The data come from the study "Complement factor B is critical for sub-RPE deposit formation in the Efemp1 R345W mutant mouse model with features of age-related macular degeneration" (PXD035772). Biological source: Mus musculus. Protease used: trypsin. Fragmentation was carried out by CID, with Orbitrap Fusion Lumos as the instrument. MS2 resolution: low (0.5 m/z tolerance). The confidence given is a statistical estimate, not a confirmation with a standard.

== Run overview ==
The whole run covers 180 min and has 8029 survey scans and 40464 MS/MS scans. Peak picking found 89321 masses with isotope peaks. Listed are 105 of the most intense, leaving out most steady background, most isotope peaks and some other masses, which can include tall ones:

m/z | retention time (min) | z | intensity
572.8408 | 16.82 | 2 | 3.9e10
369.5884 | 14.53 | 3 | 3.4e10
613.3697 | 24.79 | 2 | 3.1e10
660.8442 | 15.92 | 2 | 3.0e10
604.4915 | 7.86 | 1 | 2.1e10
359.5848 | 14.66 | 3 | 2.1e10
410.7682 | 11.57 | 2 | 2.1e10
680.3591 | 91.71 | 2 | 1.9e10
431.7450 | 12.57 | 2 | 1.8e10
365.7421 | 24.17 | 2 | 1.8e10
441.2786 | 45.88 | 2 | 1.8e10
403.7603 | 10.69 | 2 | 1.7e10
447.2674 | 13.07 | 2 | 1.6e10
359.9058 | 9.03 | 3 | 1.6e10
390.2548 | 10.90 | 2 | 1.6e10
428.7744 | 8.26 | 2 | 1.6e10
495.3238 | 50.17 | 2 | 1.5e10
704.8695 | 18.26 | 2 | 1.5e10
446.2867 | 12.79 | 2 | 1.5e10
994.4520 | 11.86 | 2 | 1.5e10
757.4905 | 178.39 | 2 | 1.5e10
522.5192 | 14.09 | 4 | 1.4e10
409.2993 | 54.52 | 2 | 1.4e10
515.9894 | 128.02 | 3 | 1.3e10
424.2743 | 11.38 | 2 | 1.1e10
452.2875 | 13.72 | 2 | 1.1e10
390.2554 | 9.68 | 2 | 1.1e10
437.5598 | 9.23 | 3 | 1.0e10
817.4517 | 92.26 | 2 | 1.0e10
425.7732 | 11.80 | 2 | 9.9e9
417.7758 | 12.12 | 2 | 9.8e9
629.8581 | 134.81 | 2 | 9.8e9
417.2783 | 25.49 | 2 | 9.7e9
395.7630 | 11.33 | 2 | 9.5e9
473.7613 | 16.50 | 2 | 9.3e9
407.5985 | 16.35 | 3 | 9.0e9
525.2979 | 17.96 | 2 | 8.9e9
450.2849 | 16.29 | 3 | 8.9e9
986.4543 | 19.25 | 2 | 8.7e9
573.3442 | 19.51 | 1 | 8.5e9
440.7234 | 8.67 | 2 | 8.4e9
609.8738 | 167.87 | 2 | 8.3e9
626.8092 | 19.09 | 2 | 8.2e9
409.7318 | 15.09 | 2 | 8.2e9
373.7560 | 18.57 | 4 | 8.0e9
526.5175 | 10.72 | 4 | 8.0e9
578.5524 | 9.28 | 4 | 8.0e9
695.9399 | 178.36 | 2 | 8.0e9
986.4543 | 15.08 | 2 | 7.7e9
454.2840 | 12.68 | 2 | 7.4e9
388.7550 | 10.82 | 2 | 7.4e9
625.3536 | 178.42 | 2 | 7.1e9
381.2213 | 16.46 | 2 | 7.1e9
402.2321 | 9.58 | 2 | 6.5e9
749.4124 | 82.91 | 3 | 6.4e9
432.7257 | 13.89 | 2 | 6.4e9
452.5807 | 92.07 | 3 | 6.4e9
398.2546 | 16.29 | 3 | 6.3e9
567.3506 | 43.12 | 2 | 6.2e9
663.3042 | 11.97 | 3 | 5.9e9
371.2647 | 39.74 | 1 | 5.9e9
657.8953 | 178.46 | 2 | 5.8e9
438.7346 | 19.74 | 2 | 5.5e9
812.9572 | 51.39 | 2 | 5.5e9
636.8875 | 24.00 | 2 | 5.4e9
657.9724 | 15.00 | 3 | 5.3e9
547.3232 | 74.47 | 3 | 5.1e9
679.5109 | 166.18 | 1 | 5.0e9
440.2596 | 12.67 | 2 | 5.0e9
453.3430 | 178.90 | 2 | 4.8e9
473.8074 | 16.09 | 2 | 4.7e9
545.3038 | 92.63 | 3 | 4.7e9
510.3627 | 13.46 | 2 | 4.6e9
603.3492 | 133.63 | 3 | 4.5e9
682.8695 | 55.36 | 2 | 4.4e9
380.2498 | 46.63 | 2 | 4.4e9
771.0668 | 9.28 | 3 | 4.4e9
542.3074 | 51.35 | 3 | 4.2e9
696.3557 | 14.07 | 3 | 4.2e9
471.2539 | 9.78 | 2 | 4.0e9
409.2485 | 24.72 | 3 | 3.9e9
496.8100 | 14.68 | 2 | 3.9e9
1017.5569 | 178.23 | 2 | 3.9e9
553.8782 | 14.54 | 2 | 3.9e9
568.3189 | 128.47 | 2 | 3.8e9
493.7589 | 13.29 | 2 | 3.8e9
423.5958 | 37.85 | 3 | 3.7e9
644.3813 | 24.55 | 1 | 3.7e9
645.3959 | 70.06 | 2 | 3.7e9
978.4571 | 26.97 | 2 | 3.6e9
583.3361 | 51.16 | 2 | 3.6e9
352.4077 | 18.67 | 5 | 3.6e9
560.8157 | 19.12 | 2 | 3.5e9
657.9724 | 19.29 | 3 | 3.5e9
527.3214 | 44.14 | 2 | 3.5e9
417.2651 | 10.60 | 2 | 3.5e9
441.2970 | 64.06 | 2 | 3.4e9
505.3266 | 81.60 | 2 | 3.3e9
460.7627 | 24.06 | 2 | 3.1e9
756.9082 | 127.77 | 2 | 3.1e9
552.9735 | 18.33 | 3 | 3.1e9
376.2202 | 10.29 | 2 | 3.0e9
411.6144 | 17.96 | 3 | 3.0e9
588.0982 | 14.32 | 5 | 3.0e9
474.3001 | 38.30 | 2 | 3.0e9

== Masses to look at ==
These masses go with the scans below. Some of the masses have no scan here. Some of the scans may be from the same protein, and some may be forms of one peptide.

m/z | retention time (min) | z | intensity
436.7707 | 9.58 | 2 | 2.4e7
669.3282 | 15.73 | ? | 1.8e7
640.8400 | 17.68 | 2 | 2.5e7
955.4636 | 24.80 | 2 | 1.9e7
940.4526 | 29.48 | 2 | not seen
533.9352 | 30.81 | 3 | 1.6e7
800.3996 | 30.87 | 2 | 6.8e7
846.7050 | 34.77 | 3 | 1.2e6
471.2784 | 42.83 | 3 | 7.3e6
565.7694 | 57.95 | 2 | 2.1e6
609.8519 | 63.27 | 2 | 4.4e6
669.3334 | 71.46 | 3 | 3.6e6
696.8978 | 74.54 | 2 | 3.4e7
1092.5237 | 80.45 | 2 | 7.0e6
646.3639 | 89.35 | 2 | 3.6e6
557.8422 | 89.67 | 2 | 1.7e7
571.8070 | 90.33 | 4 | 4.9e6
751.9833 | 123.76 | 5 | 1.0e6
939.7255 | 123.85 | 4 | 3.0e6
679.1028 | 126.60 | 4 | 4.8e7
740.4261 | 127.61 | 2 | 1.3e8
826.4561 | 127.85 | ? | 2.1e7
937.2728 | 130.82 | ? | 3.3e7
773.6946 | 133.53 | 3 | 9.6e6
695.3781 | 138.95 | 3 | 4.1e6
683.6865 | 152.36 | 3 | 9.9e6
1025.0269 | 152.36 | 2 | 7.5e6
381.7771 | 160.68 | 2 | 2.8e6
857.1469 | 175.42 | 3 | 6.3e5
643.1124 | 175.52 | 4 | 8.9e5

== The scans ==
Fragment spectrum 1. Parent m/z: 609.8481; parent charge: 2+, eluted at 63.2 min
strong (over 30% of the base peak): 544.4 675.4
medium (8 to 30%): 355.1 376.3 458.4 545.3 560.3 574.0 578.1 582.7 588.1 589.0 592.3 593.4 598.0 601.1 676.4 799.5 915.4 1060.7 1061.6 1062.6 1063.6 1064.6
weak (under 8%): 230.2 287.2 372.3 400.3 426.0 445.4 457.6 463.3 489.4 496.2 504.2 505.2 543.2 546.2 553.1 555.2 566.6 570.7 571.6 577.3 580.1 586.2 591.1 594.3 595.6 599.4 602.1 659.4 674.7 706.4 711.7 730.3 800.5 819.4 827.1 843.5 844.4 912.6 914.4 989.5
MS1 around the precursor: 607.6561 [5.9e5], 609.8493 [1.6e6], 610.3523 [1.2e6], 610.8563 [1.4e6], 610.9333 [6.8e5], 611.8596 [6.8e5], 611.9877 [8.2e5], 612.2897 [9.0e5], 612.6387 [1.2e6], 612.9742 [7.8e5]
Peptide matches:
- (+229.16)-GLC(+57.02)DPAK(+229.16) [0.95]
From: SNF-related serine/threonine-protein kinase (Snrk, Q8VDU5)
Fragment annotation:
y3: 544.4
b4: 675.4
parent-H2O^2: 601.1
y1: 376.3
b4+i: 676.4
y3+i: 545.3
b3: 560.3
y6-NH3: 915.4
b2: 400.3
y6-H2O: 914.4
y5: 819.4
b6: 843.5
y4: 659.4
a2: 372.3
b1: 287.2

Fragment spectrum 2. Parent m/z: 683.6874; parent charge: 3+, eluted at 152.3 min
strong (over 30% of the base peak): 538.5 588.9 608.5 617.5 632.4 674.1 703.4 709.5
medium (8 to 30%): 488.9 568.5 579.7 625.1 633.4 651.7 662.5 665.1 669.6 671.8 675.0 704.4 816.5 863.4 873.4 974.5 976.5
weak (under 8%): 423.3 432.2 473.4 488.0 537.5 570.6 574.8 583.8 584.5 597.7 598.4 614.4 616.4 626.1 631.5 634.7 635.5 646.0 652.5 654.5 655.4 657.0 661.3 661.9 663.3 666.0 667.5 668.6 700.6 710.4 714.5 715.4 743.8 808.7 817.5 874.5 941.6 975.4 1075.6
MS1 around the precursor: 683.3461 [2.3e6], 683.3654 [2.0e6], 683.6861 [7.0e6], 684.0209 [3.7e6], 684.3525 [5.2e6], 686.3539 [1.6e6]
Peptide matches:
- (+229.16)-DGTC(+57.02)SLLVTGLAPTDSGR [0.90]
From: Obscurin (Obscn, A2AAJ9)
Fragment annotation:
b10-H2O^2: 608.5
y6: 632.4
b12^2: 709.5
b8^2: 538.5
y7: 703.4
b9^2: 588.9
b10^2: 617.5
b11^2: 674.1
b7^2: 488.9
y9: 873.4
y6+i: 633.4
y8: 816.5
y7+i: 704.4
b7: 976.5
y10: 974.5
b6: 863.4
b11-H2O^2: 665.1
b8: 1075.6
y9+i: 874.5
y10+i: 975.4
y11^2: 537.5
y8+i: 817.5
y6-H2O: 614.4

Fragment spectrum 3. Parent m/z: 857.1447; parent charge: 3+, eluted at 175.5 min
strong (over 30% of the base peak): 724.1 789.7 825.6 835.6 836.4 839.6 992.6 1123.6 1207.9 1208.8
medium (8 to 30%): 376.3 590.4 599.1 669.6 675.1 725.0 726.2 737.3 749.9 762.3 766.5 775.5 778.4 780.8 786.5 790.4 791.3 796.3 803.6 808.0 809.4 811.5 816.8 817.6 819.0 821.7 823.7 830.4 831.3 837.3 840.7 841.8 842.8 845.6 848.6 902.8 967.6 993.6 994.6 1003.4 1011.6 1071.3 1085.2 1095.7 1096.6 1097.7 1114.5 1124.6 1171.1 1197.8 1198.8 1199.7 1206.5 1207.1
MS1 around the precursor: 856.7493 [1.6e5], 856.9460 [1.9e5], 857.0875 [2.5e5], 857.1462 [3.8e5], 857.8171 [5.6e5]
Peptide matches:
- (+229.16)-LSC(+57.02)FVTGEPK(+229.16)PETVW(+3.99)K(+229.16) [0.85]
From: Obscurin (Obscn, A2AAJ9)
Fragment annotation:
y8^2: 724.1
y6: 992.6
b8: 1123.6
b10^2: 789.7
b5: 836.4
b8+i: 1124.6
b5+i: 837.3
y6+i: 993.6
y15^2: 1114.5
y4: 766.5
b12^2: 902.8
y1: 376.3
b15^2: 1097.7
b3: 590.4

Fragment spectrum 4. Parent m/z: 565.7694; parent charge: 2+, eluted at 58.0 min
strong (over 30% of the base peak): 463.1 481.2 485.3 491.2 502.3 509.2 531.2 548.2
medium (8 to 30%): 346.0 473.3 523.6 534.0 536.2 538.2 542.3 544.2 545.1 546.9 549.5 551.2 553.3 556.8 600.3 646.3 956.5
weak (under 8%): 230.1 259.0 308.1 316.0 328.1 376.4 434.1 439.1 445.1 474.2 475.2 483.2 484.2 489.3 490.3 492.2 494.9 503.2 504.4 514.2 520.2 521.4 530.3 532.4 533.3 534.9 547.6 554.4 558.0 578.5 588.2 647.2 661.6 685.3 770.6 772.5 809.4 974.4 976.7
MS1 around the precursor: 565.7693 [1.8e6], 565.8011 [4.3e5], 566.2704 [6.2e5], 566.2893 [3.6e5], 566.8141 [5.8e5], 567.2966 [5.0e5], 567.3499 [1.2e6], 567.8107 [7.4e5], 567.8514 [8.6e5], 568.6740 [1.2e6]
Peptide matches:
- (+229.16)-EGDDYFR [0.90]
From: Rhophilin-2 (Rhpn2, Q8BWR8)
Fragment annotation:
b3: 531.2
y3: 485.3
b4: 646.3
parent-H2O^2: 556.8
y4: 600.3
b6: 956.5
b5: 809.4
b4+i: 647.2
y6: 772.5

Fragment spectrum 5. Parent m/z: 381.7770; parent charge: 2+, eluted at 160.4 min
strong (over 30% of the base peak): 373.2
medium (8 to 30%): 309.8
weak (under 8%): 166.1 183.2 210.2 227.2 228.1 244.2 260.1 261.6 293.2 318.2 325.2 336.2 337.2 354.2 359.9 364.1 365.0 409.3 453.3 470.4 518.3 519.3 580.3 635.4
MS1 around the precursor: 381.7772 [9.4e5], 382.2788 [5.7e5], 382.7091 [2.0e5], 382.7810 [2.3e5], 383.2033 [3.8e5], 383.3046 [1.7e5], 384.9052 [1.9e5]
Peptide matches: unassigned

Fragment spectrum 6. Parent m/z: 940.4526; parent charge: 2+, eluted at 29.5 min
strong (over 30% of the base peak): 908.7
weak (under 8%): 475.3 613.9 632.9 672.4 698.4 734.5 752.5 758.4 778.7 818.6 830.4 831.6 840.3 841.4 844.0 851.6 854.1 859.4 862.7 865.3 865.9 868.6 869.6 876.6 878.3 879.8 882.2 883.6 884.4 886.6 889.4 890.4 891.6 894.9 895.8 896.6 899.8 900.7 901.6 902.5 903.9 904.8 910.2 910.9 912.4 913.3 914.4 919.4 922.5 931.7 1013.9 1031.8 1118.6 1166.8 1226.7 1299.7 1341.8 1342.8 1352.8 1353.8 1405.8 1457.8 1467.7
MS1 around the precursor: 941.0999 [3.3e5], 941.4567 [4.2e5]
Peptide matches:
- (+229.16)-EM(+15.99)QQSEAQIDTAQR [0.90]
From: Probable ATP-dependent RNA helicase DDX27 (Ddx27, Q921N6)
Fragment annotation:
y4: 475.3
a4: 734.5
b10: 1405.8
y8: 902.5
y10: 1118.6

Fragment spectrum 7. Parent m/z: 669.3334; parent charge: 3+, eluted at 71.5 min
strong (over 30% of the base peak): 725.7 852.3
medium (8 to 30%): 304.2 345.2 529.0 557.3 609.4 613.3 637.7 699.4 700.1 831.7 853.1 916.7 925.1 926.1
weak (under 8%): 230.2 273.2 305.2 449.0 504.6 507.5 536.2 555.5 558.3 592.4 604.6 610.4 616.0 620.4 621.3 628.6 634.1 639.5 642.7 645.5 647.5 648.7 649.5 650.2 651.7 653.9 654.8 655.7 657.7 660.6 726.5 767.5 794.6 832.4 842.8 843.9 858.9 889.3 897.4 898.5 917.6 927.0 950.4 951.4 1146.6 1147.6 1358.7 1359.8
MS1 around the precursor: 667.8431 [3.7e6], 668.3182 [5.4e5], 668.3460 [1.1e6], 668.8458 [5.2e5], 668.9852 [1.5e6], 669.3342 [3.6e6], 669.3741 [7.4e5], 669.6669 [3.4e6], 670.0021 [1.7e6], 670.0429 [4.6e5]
Peptide matches:
- (+229.16)-DPDAAK(+229.16)PEDW(+3.99)DER [0.90]
From: Calreticulin (Calr, P14211)
Fragment annotation:
b11^2: 852.3
y10^2: 725.7
y2: 304.2
y12^2: 831.7
b3: 557.3
b6^2: 529.0
b5 or b9^2: 699.4
b1: 345.2
b12^2: 916.7
y4: 609.4
b3+i: 558.3
y7: 950.4
y7+i: 951.4
b10^2: 794.6

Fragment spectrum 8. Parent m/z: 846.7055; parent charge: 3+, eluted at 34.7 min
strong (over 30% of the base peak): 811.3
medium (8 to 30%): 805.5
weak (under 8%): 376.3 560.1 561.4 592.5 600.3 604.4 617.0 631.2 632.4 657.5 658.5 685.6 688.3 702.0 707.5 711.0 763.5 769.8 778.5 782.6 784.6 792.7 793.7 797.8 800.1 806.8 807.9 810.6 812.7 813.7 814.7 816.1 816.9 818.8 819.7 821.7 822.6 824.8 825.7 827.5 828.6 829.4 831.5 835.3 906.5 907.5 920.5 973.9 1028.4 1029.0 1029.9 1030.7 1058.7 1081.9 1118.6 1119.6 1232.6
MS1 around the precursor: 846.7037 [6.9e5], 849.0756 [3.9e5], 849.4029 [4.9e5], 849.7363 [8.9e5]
Peptide matches:
- (+229.16)-C(+57.02)DNC(+57.02)P(+15.99)YNHNPDQADTDK(+229.16) [0.35]
From: Thrombospondin-1 (Thbs1, P35441), if the peptide is right
Fragment annotation:
y8: 1118.6
b9^2: 711.0
b9-H2O^2: 702.0
y8+i: 1119.6
y3: 592.5

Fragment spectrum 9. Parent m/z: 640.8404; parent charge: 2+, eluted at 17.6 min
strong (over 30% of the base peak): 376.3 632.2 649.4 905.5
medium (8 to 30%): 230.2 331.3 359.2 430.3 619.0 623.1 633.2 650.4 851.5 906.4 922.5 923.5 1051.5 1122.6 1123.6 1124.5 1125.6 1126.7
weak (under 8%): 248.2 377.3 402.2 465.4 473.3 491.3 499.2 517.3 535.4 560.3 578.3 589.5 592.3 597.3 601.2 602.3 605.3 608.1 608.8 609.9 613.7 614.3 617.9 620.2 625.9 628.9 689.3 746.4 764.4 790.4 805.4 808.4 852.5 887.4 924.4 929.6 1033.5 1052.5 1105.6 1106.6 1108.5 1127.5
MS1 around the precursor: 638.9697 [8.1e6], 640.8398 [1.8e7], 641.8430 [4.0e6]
Peptide matches:
- (+229.16)-EASDGTDK(+229.16) [0.99]
From: Liprin-beta-1 (Ppfibp1, Q8C8U0)
Fragment annotation:
parent-H2O^2: 632.2
y1: 376.3
b7: 905.5
y4: 649.4
y7: 922.5
b1: 359.2
y6: 851.5
b2: 430.3
b7+i: 906.4
y7+i: 923.5
y4+i: 650.4
a1: 331.3
b3: 517.3
y5: 764.4
b6: 790.4
y2: 491.3
y3: 592.3
b5: 689.3
b3-H2O: 499.2
y1+i: 377.3
b4-H2O: 614.3
a2: 402.2
y5-H2O: 746.4
y2-H2O: 473.3
b7-H2O: 887.4
y6+i: 852.5

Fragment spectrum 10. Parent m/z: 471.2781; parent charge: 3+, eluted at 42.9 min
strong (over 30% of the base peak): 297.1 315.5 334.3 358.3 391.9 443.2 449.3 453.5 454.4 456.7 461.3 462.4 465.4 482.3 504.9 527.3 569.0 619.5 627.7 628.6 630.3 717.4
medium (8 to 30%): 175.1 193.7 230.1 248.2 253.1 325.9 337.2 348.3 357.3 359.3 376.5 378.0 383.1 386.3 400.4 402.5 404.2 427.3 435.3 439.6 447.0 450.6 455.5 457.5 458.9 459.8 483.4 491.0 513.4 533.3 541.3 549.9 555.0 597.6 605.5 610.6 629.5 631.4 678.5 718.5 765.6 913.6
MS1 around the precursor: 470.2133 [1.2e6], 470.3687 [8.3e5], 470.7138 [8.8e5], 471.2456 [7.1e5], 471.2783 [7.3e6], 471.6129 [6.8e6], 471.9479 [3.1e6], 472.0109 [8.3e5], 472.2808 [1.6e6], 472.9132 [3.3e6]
Peptide matches:
- (+229.16)-RIPVSPEQTR [0.99]
From: Actin-related protein 8 (Actr8, Q8R2S9)
Fragment annotation:
b7^2: 504.9
y5: 630.3
b8^2: 569.0
y6: 717.4
y5^2: 315.5
b5^2: 391.9
b9^2: 619.5
a1: 358.3
parent-H2O^3: 465.4
y3: 404.2
b9-H2O^2: 610.6
y4: 533.3
y1: 175.1
y5+i: 631.4
b4^2: 348.3
b1: 386.3
b4-NH3: 678.5
y8: 913.6
y8^2: 457.5
y6+i: 718.5

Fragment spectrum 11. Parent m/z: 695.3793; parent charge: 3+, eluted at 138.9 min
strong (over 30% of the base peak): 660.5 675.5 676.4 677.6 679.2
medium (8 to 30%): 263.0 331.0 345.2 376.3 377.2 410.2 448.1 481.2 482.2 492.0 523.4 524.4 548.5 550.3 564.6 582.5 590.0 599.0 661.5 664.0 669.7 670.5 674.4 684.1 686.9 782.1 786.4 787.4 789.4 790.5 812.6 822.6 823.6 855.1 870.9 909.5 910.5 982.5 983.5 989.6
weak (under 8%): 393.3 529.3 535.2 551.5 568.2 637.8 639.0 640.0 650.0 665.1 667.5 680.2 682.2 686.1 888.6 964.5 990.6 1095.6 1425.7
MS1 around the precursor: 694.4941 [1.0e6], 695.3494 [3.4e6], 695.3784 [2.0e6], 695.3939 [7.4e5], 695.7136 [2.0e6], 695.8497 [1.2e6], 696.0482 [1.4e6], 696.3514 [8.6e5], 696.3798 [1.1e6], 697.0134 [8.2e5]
Peptide matches:
- (+229.16)-DPSPC(+57.02)PVITVEHFK(+229.16) [0.99]
From: AP2 associated kinase 1 (Aak1, A0A571BEI2)
Fragment annotation:
y3: 660.5
y2: 523.4
b5: 786.4
y1: 376.3
y4: 789.4
y13^2: 870.9
y3+i: 661.5
b7^2: 492.0
b9-H2O^2: 590.0
b1: 345.2
b7: 982.5
b9^2: 599.0
y6: 989.6
y3^2: 331.0
b5+i: 787.4
b8^2 or y12^3: 548.5
b13^2: 855.1
y4+i: 790.5
y2+i: 524.4
b7+i: 983.5
y6+i: 990.6
b3: 529.3
y9^2: 650.0
y5: 888.6
b8: 1095.6
b7-H2O: 964.5

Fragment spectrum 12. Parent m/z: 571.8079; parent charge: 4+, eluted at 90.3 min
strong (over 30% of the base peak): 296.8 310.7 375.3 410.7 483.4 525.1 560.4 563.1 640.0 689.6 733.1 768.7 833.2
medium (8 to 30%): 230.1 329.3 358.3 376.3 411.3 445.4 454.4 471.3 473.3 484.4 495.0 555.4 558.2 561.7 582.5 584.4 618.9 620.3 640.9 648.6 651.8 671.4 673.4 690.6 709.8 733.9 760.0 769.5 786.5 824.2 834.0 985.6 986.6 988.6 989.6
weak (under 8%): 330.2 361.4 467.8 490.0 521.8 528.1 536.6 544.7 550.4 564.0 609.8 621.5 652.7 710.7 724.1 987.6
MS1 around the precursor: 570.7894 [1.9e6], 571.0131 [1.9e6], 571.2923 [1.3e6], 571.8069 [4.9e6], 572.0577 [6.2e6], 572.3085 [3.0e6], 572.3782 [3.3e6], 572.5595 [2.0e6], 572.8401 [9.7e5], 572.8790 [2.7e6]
Peptide matches:
- (+229.16)-VPGHEASVDDNPFGTRK(+229.16) [0.99]
From: Liprin-beta-1 (Ppfibp1, Q8C8U0)
Fragment annotation:
y12^2: 768.7
y11^2: 733.1
b5^2: 375.3
y9^2: 640.0
y7^2: 525.1
b4^2: 310.7
b6^2: 410.7
b3: 483.4
y10^2: 689.6
y13^2: 833.2
y8^2: 582.5
b10^2: 618.9
b8-H2O^2: 495.0
y1-H2O: 358.3
b4: 620.3
y4-NH3: 673.4
b9^2: 561.7
b8-H2O: 988.6
b3+i: 484.4
b1: 329.3
b8-H2O+i: 989.6
b4+i: 621.5
y6^2: 467.8
b10-H2O^2: 609.8

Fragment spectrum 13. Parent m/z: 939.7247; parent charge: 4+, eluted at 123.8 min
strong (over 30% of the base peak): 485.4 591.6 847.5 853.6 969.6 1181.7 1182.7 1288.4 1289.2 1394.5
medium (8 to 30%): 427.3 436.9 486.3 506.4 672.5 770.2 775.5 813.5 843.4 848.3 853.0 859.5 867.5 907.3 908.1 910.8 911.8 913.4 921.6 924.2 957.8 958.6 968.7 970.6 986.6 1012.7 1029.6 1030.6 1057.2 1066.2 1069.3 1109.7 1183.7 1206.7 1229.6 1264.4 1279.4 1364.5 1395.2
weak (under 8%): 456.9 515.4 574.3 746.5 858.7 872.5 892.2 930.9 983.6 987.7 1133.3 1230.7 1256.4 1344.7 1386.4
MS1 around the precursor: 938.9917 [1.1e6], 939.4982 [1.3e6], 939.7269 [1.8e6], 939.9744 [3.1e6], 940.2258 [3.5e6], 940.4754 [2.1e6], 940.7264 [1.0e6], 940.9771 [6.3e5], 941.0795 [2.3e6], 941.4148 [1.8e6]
Peptide matches:
- (+229.16)-GAQGEGNSVSLDFQNSYM(+15.99)SK(+229.16)PDPPPSQSK(+229.16) [0.99]
From: Tight junction protein 1 (Tjp1, P39447)
Fragment annotation:
b20^2: 1288.4
y9: 1181.7
b22^2: 1394.5
y7^2: 485.4
y7: 969.6
y9+i: 1182.7
y3 or y9^2: 591.6
b9: 1029.6
y15^2: 1069.3
y7+i: 970.6
b18^2: 1066.2
y6^2: 436.9
b9+i: 1030.6
y13^2: 968.7
b11: 1229.6
y18^2: 1264.4
y11^2: 813.5
y10^2: 770.2
b15^2: 867.5
b7: 843.4
b5: 672.5
y20^2: 1364.5
y17^2: 1206.7
b8-NH3: 913.4
b18-H2O^2: 1057.2
y5: 775.5
b20-H2O^2: 1279.4
b19^2: 1109.7
y16^2: 1133.3
b17-H2O^2: 983.6
y3-NH3: 574.3
b13^2: 746.5
y6: 872.5
b15-H2O^2: 858.7
b12: 1344.7
b11+i: 1230.7

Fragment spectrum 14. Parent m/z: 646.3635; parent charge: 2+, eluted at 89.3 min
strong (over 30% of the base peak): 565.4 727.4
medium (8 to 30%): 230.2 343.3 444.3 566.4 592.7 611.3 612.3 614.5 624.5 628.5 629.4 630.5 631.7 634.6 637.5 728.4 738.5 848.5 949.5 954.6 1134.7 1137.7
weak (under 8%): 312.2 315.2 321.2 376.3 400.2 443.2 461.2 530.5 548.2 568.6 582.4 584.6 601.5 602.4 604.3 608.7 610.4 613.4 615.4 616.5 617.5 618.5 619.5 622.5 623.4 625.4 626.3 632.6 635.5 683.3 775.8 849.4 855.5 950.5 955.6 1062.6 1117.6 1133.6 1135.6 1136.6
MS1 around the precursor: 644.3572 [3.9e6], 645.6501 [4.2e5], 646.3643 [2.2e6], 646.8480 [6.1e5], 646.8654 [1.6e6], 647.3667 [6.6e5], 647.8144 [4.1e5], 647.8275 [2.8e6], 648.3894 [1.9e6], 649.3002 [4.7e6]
Peptide matches:
- (+229.16)-LTPADAGVYR [0.99]
From: Obscurin (Obscn, A2AAJ9)
Fragment annotation:
y5: 565.4
b5: 727.4
parent-H2O^2: 637.5
y8: 848.5
b2: 444.3
y9: 949.5
b1: 343.3
y5+i: 566.4
b5+i: 728.4
b8: 954.6
b7: 855.5
y9+i: 950.5
a1: 315.2
b9: 1117.6
y8+i: 849.4
y7^2: 376.3
y2-NH3: 321.2
b8+i: 955.6
y5-NH3: 548.2

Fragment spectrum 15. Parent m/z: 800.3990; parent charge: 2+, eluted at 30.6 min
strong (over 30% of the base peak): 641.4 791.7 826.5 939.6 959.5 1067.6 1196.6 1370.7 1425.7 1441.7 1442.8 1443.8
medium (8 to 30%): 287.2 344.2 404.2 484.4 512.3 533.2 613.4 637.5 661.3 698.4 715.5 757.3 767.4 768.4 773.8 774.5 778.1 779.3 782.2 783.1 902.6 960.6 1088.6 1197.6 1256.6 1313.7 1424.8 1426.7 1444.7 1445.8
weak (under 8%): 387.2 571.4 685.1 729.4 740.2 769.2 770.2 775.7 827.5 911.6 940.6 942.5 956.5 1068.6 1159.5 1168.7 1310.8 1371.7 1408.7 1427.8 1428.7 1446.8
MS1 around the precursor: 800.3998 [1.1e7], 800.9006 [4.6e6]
Peptide matches:
- (+229.16)-GGPAEGQLQENDR [0.99]
From: Tight junction protein 1 (Tjp1, P39447)
Fragment annotation:
b12: 1425.7
y8: 959.5
b5: 641.4
parent-H2O^2: 791.7
b7: 826.5
b10: 1196.6
b8: 939.6
b9: 1067.6
b4: 512.3
y11: 1256.6
y12: 1313.7
b12+i: 1426.7
y9: 1088.6
a5: 613.4
a4: 484.4
y3: 404.2
y8+i: 960.6
y6: 774.5
b2: 344.2
b6: 698.4
y5: 661.3
y4: 533.2
y6-NH3: 757.3
b1: 287.2
y7: 902.6
b10+i: 1197.6
y3-NH3: 387.2
b8+i: 940.6
b9+i: 1068.6
a10: 1168.7
b7+i: 827.5
y10: 1159.5
y8-NH3: 942.5
b11: 1310.8
y10-H2O^2: 571.4
a8: 911.6
b12-NH3: 1408.7
y6+i: 775.7

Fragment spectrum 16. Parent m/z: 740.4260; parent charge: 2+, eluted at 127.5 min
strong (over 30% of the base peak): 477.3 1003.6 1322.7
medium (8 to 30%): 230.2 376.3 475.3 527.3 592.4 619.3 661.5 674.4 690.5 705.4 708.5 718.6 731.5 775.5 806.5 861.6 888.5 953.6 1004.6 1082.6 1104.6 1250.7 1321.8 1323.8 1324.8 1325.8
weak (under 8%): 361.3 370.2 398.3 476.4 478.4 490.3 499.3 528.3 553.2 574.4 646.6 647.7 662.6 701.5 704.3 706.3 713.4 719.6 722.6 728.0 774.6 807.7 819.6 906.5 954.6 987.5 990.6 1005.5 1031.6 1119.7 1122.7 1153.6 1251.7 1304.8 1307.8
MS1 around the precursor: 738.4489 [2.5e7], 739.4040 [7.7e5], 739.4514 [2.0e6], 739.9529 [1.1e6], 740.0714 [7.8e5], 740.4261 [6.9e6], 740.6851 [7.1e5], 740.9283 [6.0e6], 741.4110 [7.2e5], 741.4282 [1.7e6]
Peptide matches:
- (+229.16)-MEESLSVVK(+229.16) [0.99]
From: Vacuolar fusion protein CCZ1 homolog (Ccz1, Q8C1Y8)
Fragment annotation:
parent-H2O^2: 731.5
y1: 376.3
y4: 661.5
b8: 1104.6
b6-H2O: 888.5
y6: 861.6
y2: 475.3
b3: 619.3
y7: 990.6
b5: 819.6
b7-H2O: 987.5
b6: 906.5
b2: 490.3
y5: 774.6
y3: 574.4
y8: 1119.7
y2+i: 476.4
b1: 361.3
y4+i: 662.6

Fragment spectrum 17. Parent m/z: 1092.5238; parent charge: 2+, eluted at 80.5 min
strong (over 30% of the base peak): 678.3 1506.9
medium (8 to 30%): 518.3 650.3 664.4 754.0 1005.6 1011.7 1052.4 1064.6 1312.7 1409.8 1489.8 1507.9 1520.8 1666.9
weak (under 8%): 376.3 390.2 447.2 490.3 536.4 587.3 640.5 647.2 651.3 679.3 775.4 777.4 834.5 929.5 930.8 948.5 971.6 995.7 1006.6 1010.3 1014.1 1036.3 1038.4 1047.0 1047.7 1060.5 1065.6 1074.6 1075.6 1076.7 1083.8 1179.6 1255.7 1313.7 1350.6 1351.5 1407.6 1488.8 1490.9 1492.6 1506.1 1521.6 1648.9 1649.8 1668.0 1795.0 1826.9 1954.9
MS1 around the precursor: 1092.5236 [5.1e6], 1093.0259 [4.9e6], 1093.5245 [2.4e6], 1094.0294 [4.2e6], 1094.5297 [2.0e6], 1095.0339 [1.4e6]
Peptide matches:
- (+229.16)-C(+57.02)GAC(+57.02)PPGYSGNGIQC(+57.02)K(+229.16) [0.99]
From: Thrombospondin-1 (Thbs1, P35441)
Fragment annotation:
y12: 1506.9
b4: 678.3
a4: 650.3
y12+i: 1507.9
y11: 1409.8
b3: 518.3
y13: 1666.9
b13: 1520.8
y7: 1005.6
y10: 1312.7
y12^2: 754.0
a8: 1064.6
y12-NH3: 1489.8
y3: 664.4
y15: 1795.0
y5: 834.5
b9: 1179.6
y2: 536.4
b2: 447.2
b7: 929.5
b4+i: 679.3
b11: 1350.6
a3: 490.3
y12-H2O: 1488.8
b12: 1407.6
y9: 1255.7
b1: 390.2
b11+i: 1351.5
y1: 376.3
y6: 948.5
b5: 775.4
y13+i: 1668.0
y7+i: 1006.6
b13+i: 1521.6
y12-NH3+i: 1490.9
y4: 777.4
y10+i: 1313.7

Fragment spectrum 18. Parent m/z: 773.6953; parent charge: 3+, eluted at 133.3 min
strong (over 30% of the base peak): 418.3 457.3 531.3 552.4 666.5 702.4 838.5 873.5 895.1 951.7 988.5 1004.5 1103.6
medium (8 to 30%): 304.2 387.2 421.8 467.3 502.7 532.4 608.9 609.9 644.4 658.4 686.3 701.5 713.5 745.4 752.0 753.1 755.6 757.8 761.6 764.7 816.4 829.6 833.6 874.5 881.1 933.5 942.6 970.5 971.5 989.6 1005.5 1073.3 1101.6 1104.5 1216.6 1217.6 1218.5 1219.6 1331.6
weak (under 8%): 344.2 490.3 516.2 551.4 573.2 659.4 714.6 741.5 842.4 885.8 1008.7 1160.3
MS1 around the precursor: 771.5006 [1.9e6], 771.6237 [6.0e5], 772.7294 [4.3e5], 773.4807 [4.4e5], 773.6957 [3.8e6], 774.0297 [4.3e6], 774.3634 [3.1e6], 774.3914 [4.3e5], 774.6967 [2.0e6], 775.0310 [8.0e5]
Peptide matches:
- (+229.16)-NGEGDAC(+57.02)AVDIDGDGILNER [0.99]
From: Thrombospondin-1 (Thbs1, P35441)
Fragment annotation:
b16^2: 895.1
y4: 531.3
y9: 988.5
b9: 1103.6
b9^2: 552.4
b17^2: 951.7
y3: 418.3
y8: 873.5
b11^2: 666.5
b5: 702.4
b15^2: 838.5
b8: 1004.5
b10: 1218.5
y6: 701.5
b10^2: 609.9
y11: 1216.6
y9+i: 989.6
b7: 933.5
b9+i: 1104.5
b19^2: 1073.3
b11: 1331.6
a6: 745.4
y12^2: 658.4
y4+i: 532.4
y2: 304.2
y10: 1101.6
b10+i: 1219.6
y11+i: 1217.6
y7: 816.4
y8+i: 874.5
b17-H2O^2: 942.6
b8+i: 1005.5
b15-H2O^2: 829.6
y9-H2O: 970.5
y5: 644.4
y11^2: 608.9
b1: 344.2
y10^2: 551.4
b18^2: 1008.7

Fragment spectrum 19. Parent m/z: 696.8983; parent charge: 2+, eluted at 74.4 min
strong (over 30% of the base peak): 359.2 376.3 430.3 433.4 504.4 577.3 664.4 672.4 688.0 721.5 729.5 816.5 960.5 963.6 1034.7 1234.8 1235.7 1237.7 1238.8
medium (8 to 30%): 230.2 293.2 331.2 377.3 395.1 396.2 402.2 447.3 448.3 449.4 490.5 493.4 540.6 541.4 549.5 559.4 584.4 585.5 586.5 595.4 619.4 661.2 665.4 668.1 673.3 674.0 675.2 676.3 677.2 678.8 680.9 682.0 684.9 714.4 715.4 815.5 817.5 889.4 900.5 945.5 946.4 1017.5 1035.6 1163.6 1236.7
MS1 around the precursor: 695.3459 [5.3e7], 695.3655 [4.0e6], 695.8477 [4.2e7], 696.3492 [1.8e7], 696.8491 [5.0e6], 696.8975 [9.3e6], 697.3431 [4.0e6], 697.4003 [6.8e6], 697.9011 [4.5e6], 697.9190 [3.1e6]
Peptide matches:
- (+229.16)-EAFSGPAAGK(+229.16) [0.99]
From: AP2 associated kinase 1 (Aak1, A0A571BEI2)
Fragment annotation:
y7: 816.5
parent-H2O^2: 688.0
b4: 664.4
y6: 729.5
b3: 577.3
y5: 672.4
y9: 1034.7
y8: 963.6
y2: 433.4
b2: 430.3
b1: 359.2
b5: 721.5
y1: 376.3
y3: 504.4
b8: 960.5
y7+i: 817.5
b9: 1017.5
y9+i: 1035.6
b7: 889.4
b4+i: 665.4
y8-H2O: 945.5
a3: 549.5
a1: 331.2
b3-H2O: 559.4
y5+i: 673.3
a2: 402.2

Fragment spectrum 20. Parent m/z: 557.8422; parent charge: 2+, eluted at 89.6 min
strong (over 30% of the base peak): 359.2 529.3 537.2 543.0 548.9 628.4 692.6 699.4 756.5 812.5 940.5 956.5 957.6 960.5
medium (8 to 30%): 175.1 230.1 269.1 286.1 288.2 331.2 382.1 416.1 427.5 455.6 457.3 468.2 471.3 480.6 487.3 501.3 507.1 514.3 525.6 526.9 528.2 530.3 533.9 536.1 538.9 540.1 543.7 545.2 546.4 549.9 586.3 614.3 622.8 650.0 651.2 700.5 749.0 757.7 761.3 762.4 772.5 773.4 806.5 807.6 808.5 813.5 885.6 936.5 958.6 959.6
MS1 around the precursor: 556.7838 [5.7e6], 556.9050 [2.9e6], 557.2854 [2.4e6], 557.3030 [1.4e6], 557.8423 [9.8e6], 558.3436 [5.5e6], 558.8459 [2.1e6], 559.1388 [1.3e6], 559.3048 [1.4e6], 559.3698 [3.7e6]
Peptide matches:
- (+229.16)-EGLVALQR [0.99]
From: Lipopolysaccharide-binding protein (Lbp, Q61805)
Fragment annotation:
y6: 699.4
y7: 756.5
b4: 628.4
b7: 940.5
b6: 812.5
parent-H2O^2: 548.9
b3: 529.3
b1: 359.2
a1: 331.2
y2-NH3: 286.1
y1: 175.1
y5: 586.3
y4: 487.3
b2 or y3: 416.1
a3: 501.3
b6+i: 813.5
y7+i: 757.7
y6+i: 700.5
b3+i: 530.3

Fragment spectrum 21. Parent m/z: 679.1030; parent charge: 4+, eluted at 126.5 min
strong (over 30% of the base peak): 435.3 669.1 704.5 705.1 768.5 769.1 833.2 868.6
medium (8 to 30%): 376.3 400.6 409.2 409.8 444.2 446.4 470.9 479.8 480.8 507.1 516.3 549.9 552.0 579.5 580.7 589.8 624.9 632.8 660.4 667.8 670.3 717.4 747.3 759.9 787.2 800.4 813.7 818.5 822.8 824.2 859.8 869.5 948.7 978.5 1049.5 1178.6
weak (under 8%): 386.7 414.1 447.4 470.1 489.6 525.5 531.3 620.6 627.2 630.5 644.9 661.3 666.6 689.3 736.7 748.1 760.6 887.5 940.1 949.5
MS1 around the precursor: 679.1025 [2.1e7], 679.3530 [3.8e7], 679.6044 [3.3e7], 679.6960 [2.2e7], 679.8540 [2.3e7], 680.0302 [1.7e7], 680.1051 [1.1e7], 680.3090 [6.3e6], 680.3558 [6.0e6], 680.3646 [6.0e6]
Peptide matches:
- (+229.16)-VDSEGTC(+57.02)AEQAPHFLLRPTSIR [0.99]
From: Obscurin (Obscn, A2AAJ9)
Fragment annotation:
y11^2: 669.1
y14^2: 833.2
y15^2: 868.6
y13^2: 768.5
y12^2: 704.5
b6: 818.5
y16^2: 948.7
b4: 660.4
b5: 717.4
b6-H2O: 800.4
b7: 978.5
y15^3: 579.5
y11^3: 446.4
b8: 1049.5
y9^2: 552.0
b2: 444.2
b9: 1178.6
b4+i: 661.3
y10^2: 620.6
y17^3: 666.6
y12^3: 470.1
b3: 531.3

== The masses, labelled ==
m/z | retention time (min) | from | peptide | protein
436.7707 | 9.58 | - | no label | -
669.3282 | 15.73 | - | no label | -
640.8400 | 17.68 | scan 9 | (+229.16)-EASDGTDK(+229.16) | Ppfibp1
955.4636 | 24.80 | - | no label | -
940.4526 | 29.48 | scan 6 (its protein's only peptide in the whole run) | (+229.16)-EM(+15.99)QQSEAQIDTAQR | Ddx27 (rests on one peptide)
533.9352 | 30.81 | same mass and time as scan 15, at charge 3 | (+229.16)-GGPAEGQLQENDR | Tjp1
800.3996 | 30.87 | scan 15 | (+229.16)-GGPAEGQLQENDR | Tjp1
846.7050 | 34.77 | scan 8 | (+229.16)-C(+57.02)DNC(+57.02)P(+15.99)YNHNPDQADTDK(+229.16) (only a guess) | Thbs1, if the peptide is right
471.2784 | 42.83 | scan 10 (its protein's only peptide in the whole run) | (+229.16)-RIPVSPEQTR | Actr8 (rests on one peptide)
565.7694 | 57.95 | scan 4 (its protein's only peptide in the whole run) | (+229.16)-EGDDYFR | Rhpn2 (rests on one peptide)
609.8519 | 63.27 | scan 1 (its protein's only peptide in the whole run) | (+229.16)-GLC(+57.02)DPAK(+229.16) | Snrk (rests on one peptide)
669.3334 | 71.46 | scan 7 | (+229.16)-DPDAAK(+229.16)PEDW(+3.99)DER | Calr
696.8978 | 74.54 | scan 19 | (+229.16)-EAFSGPAAGK(+229.16) | Aak1
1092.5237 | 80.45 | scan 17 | (+229.16)-C(+57.02)GAC(+57.02)PPGYSGNGIQC(+57.02)K(+229.16) | Thbs1
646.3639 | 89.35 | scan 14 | (+229.16)-LTPADAGVYR | Obscn
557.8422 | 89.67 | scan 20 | (+229.16)-EGLVALQR | Lbp
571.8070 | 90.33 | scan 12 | (+229.16)-VPGHEASVDDNPFGTRK(+229.16) | Ppfibp1
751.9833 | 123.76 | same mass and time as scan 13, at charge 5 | (+229.16)-GAQGEGNSVSLDFQNSYM(+15.99)SK(+229.16)PDPPPSQSK(+229.16) | Tjp1
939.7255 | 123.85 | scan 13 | (+229.16)-GAQGEGNSVSLDFQNSYM(+15.99)SK(+229.16)PDPPPSQSK(+229.16) | Tjp1
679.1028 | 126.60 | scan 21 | (+229.16)-VDSEGTC(+57.02)AEQAPHFLLRPTSIR | Obscn
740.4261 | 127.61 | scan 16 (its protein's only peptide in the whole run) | (+229.16)-MEESLSVVK(+229.16) | Ccz1 (rests on one peptide)
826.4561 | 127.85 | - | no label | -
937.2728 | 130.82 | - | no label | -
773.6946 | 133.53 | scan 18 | (+229.16)-NGEGDAC(+57.02)AVDIDGDGILNER | Thbs1
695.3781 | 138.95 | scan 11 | (+229.16)-DPSPC(+57.02)PVITVEHFK(+229.16) | Aak1
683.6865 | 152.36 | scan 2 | (+229.16)-DGTC(+57.02)SLLVTGLAPTDSGR | Obscn
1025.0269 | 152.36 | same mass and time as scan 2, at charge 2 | (+229.16)-DGTC(+57.02)SLLVTGLAPTDSGR | Obscn
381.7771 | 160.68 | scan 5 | no label | -
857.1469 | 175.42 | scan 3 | (+229.16)-LSC(+57.02)FVTGEPK(+229.16)PETVW(+3.99)K(+229.16) | Obscn
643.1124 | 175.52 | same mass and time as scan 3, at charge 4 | (+229.16)-LSC(+57.02)FVTGEPK(+229.16)PETVW(+3.99)K(+229.16) | Obscn

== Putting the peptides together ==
- Scans 2, 3, 14 and 21: 4 peptides of Obscurin (Obscn, A2AAJ9). These scans cover residues 98-119, 255-270, 2962-2971 and 5900-5917 of its 8886 residues.
- Scans 9 and 12: 2 peptides of Liprin-beta-1 (Ppfibp1, Q8C8U0). These scans cover residues 442-449 and 464-480 of its 969 residues.
- Scans 11 and 19: 2 peptides of AP2 associated kinase 1 (Aak1, A0A571BEI2). These scans cover residues 141-154 and 424-433 of its 510 residues.
- Scans 13 and 15: 2 peptides of Tight junction protein 1 (Tjp1, P39447). These scans cover residues 62-74 and 1451-1479 of its 1745 residues.
- Scans 17 and 18: 2 peptides of Thrombospondin-1 (Thbs1, P35441). These scans cover residues 572-587 and 791-810 of its 1170 residues. Scan 8 may belong here too.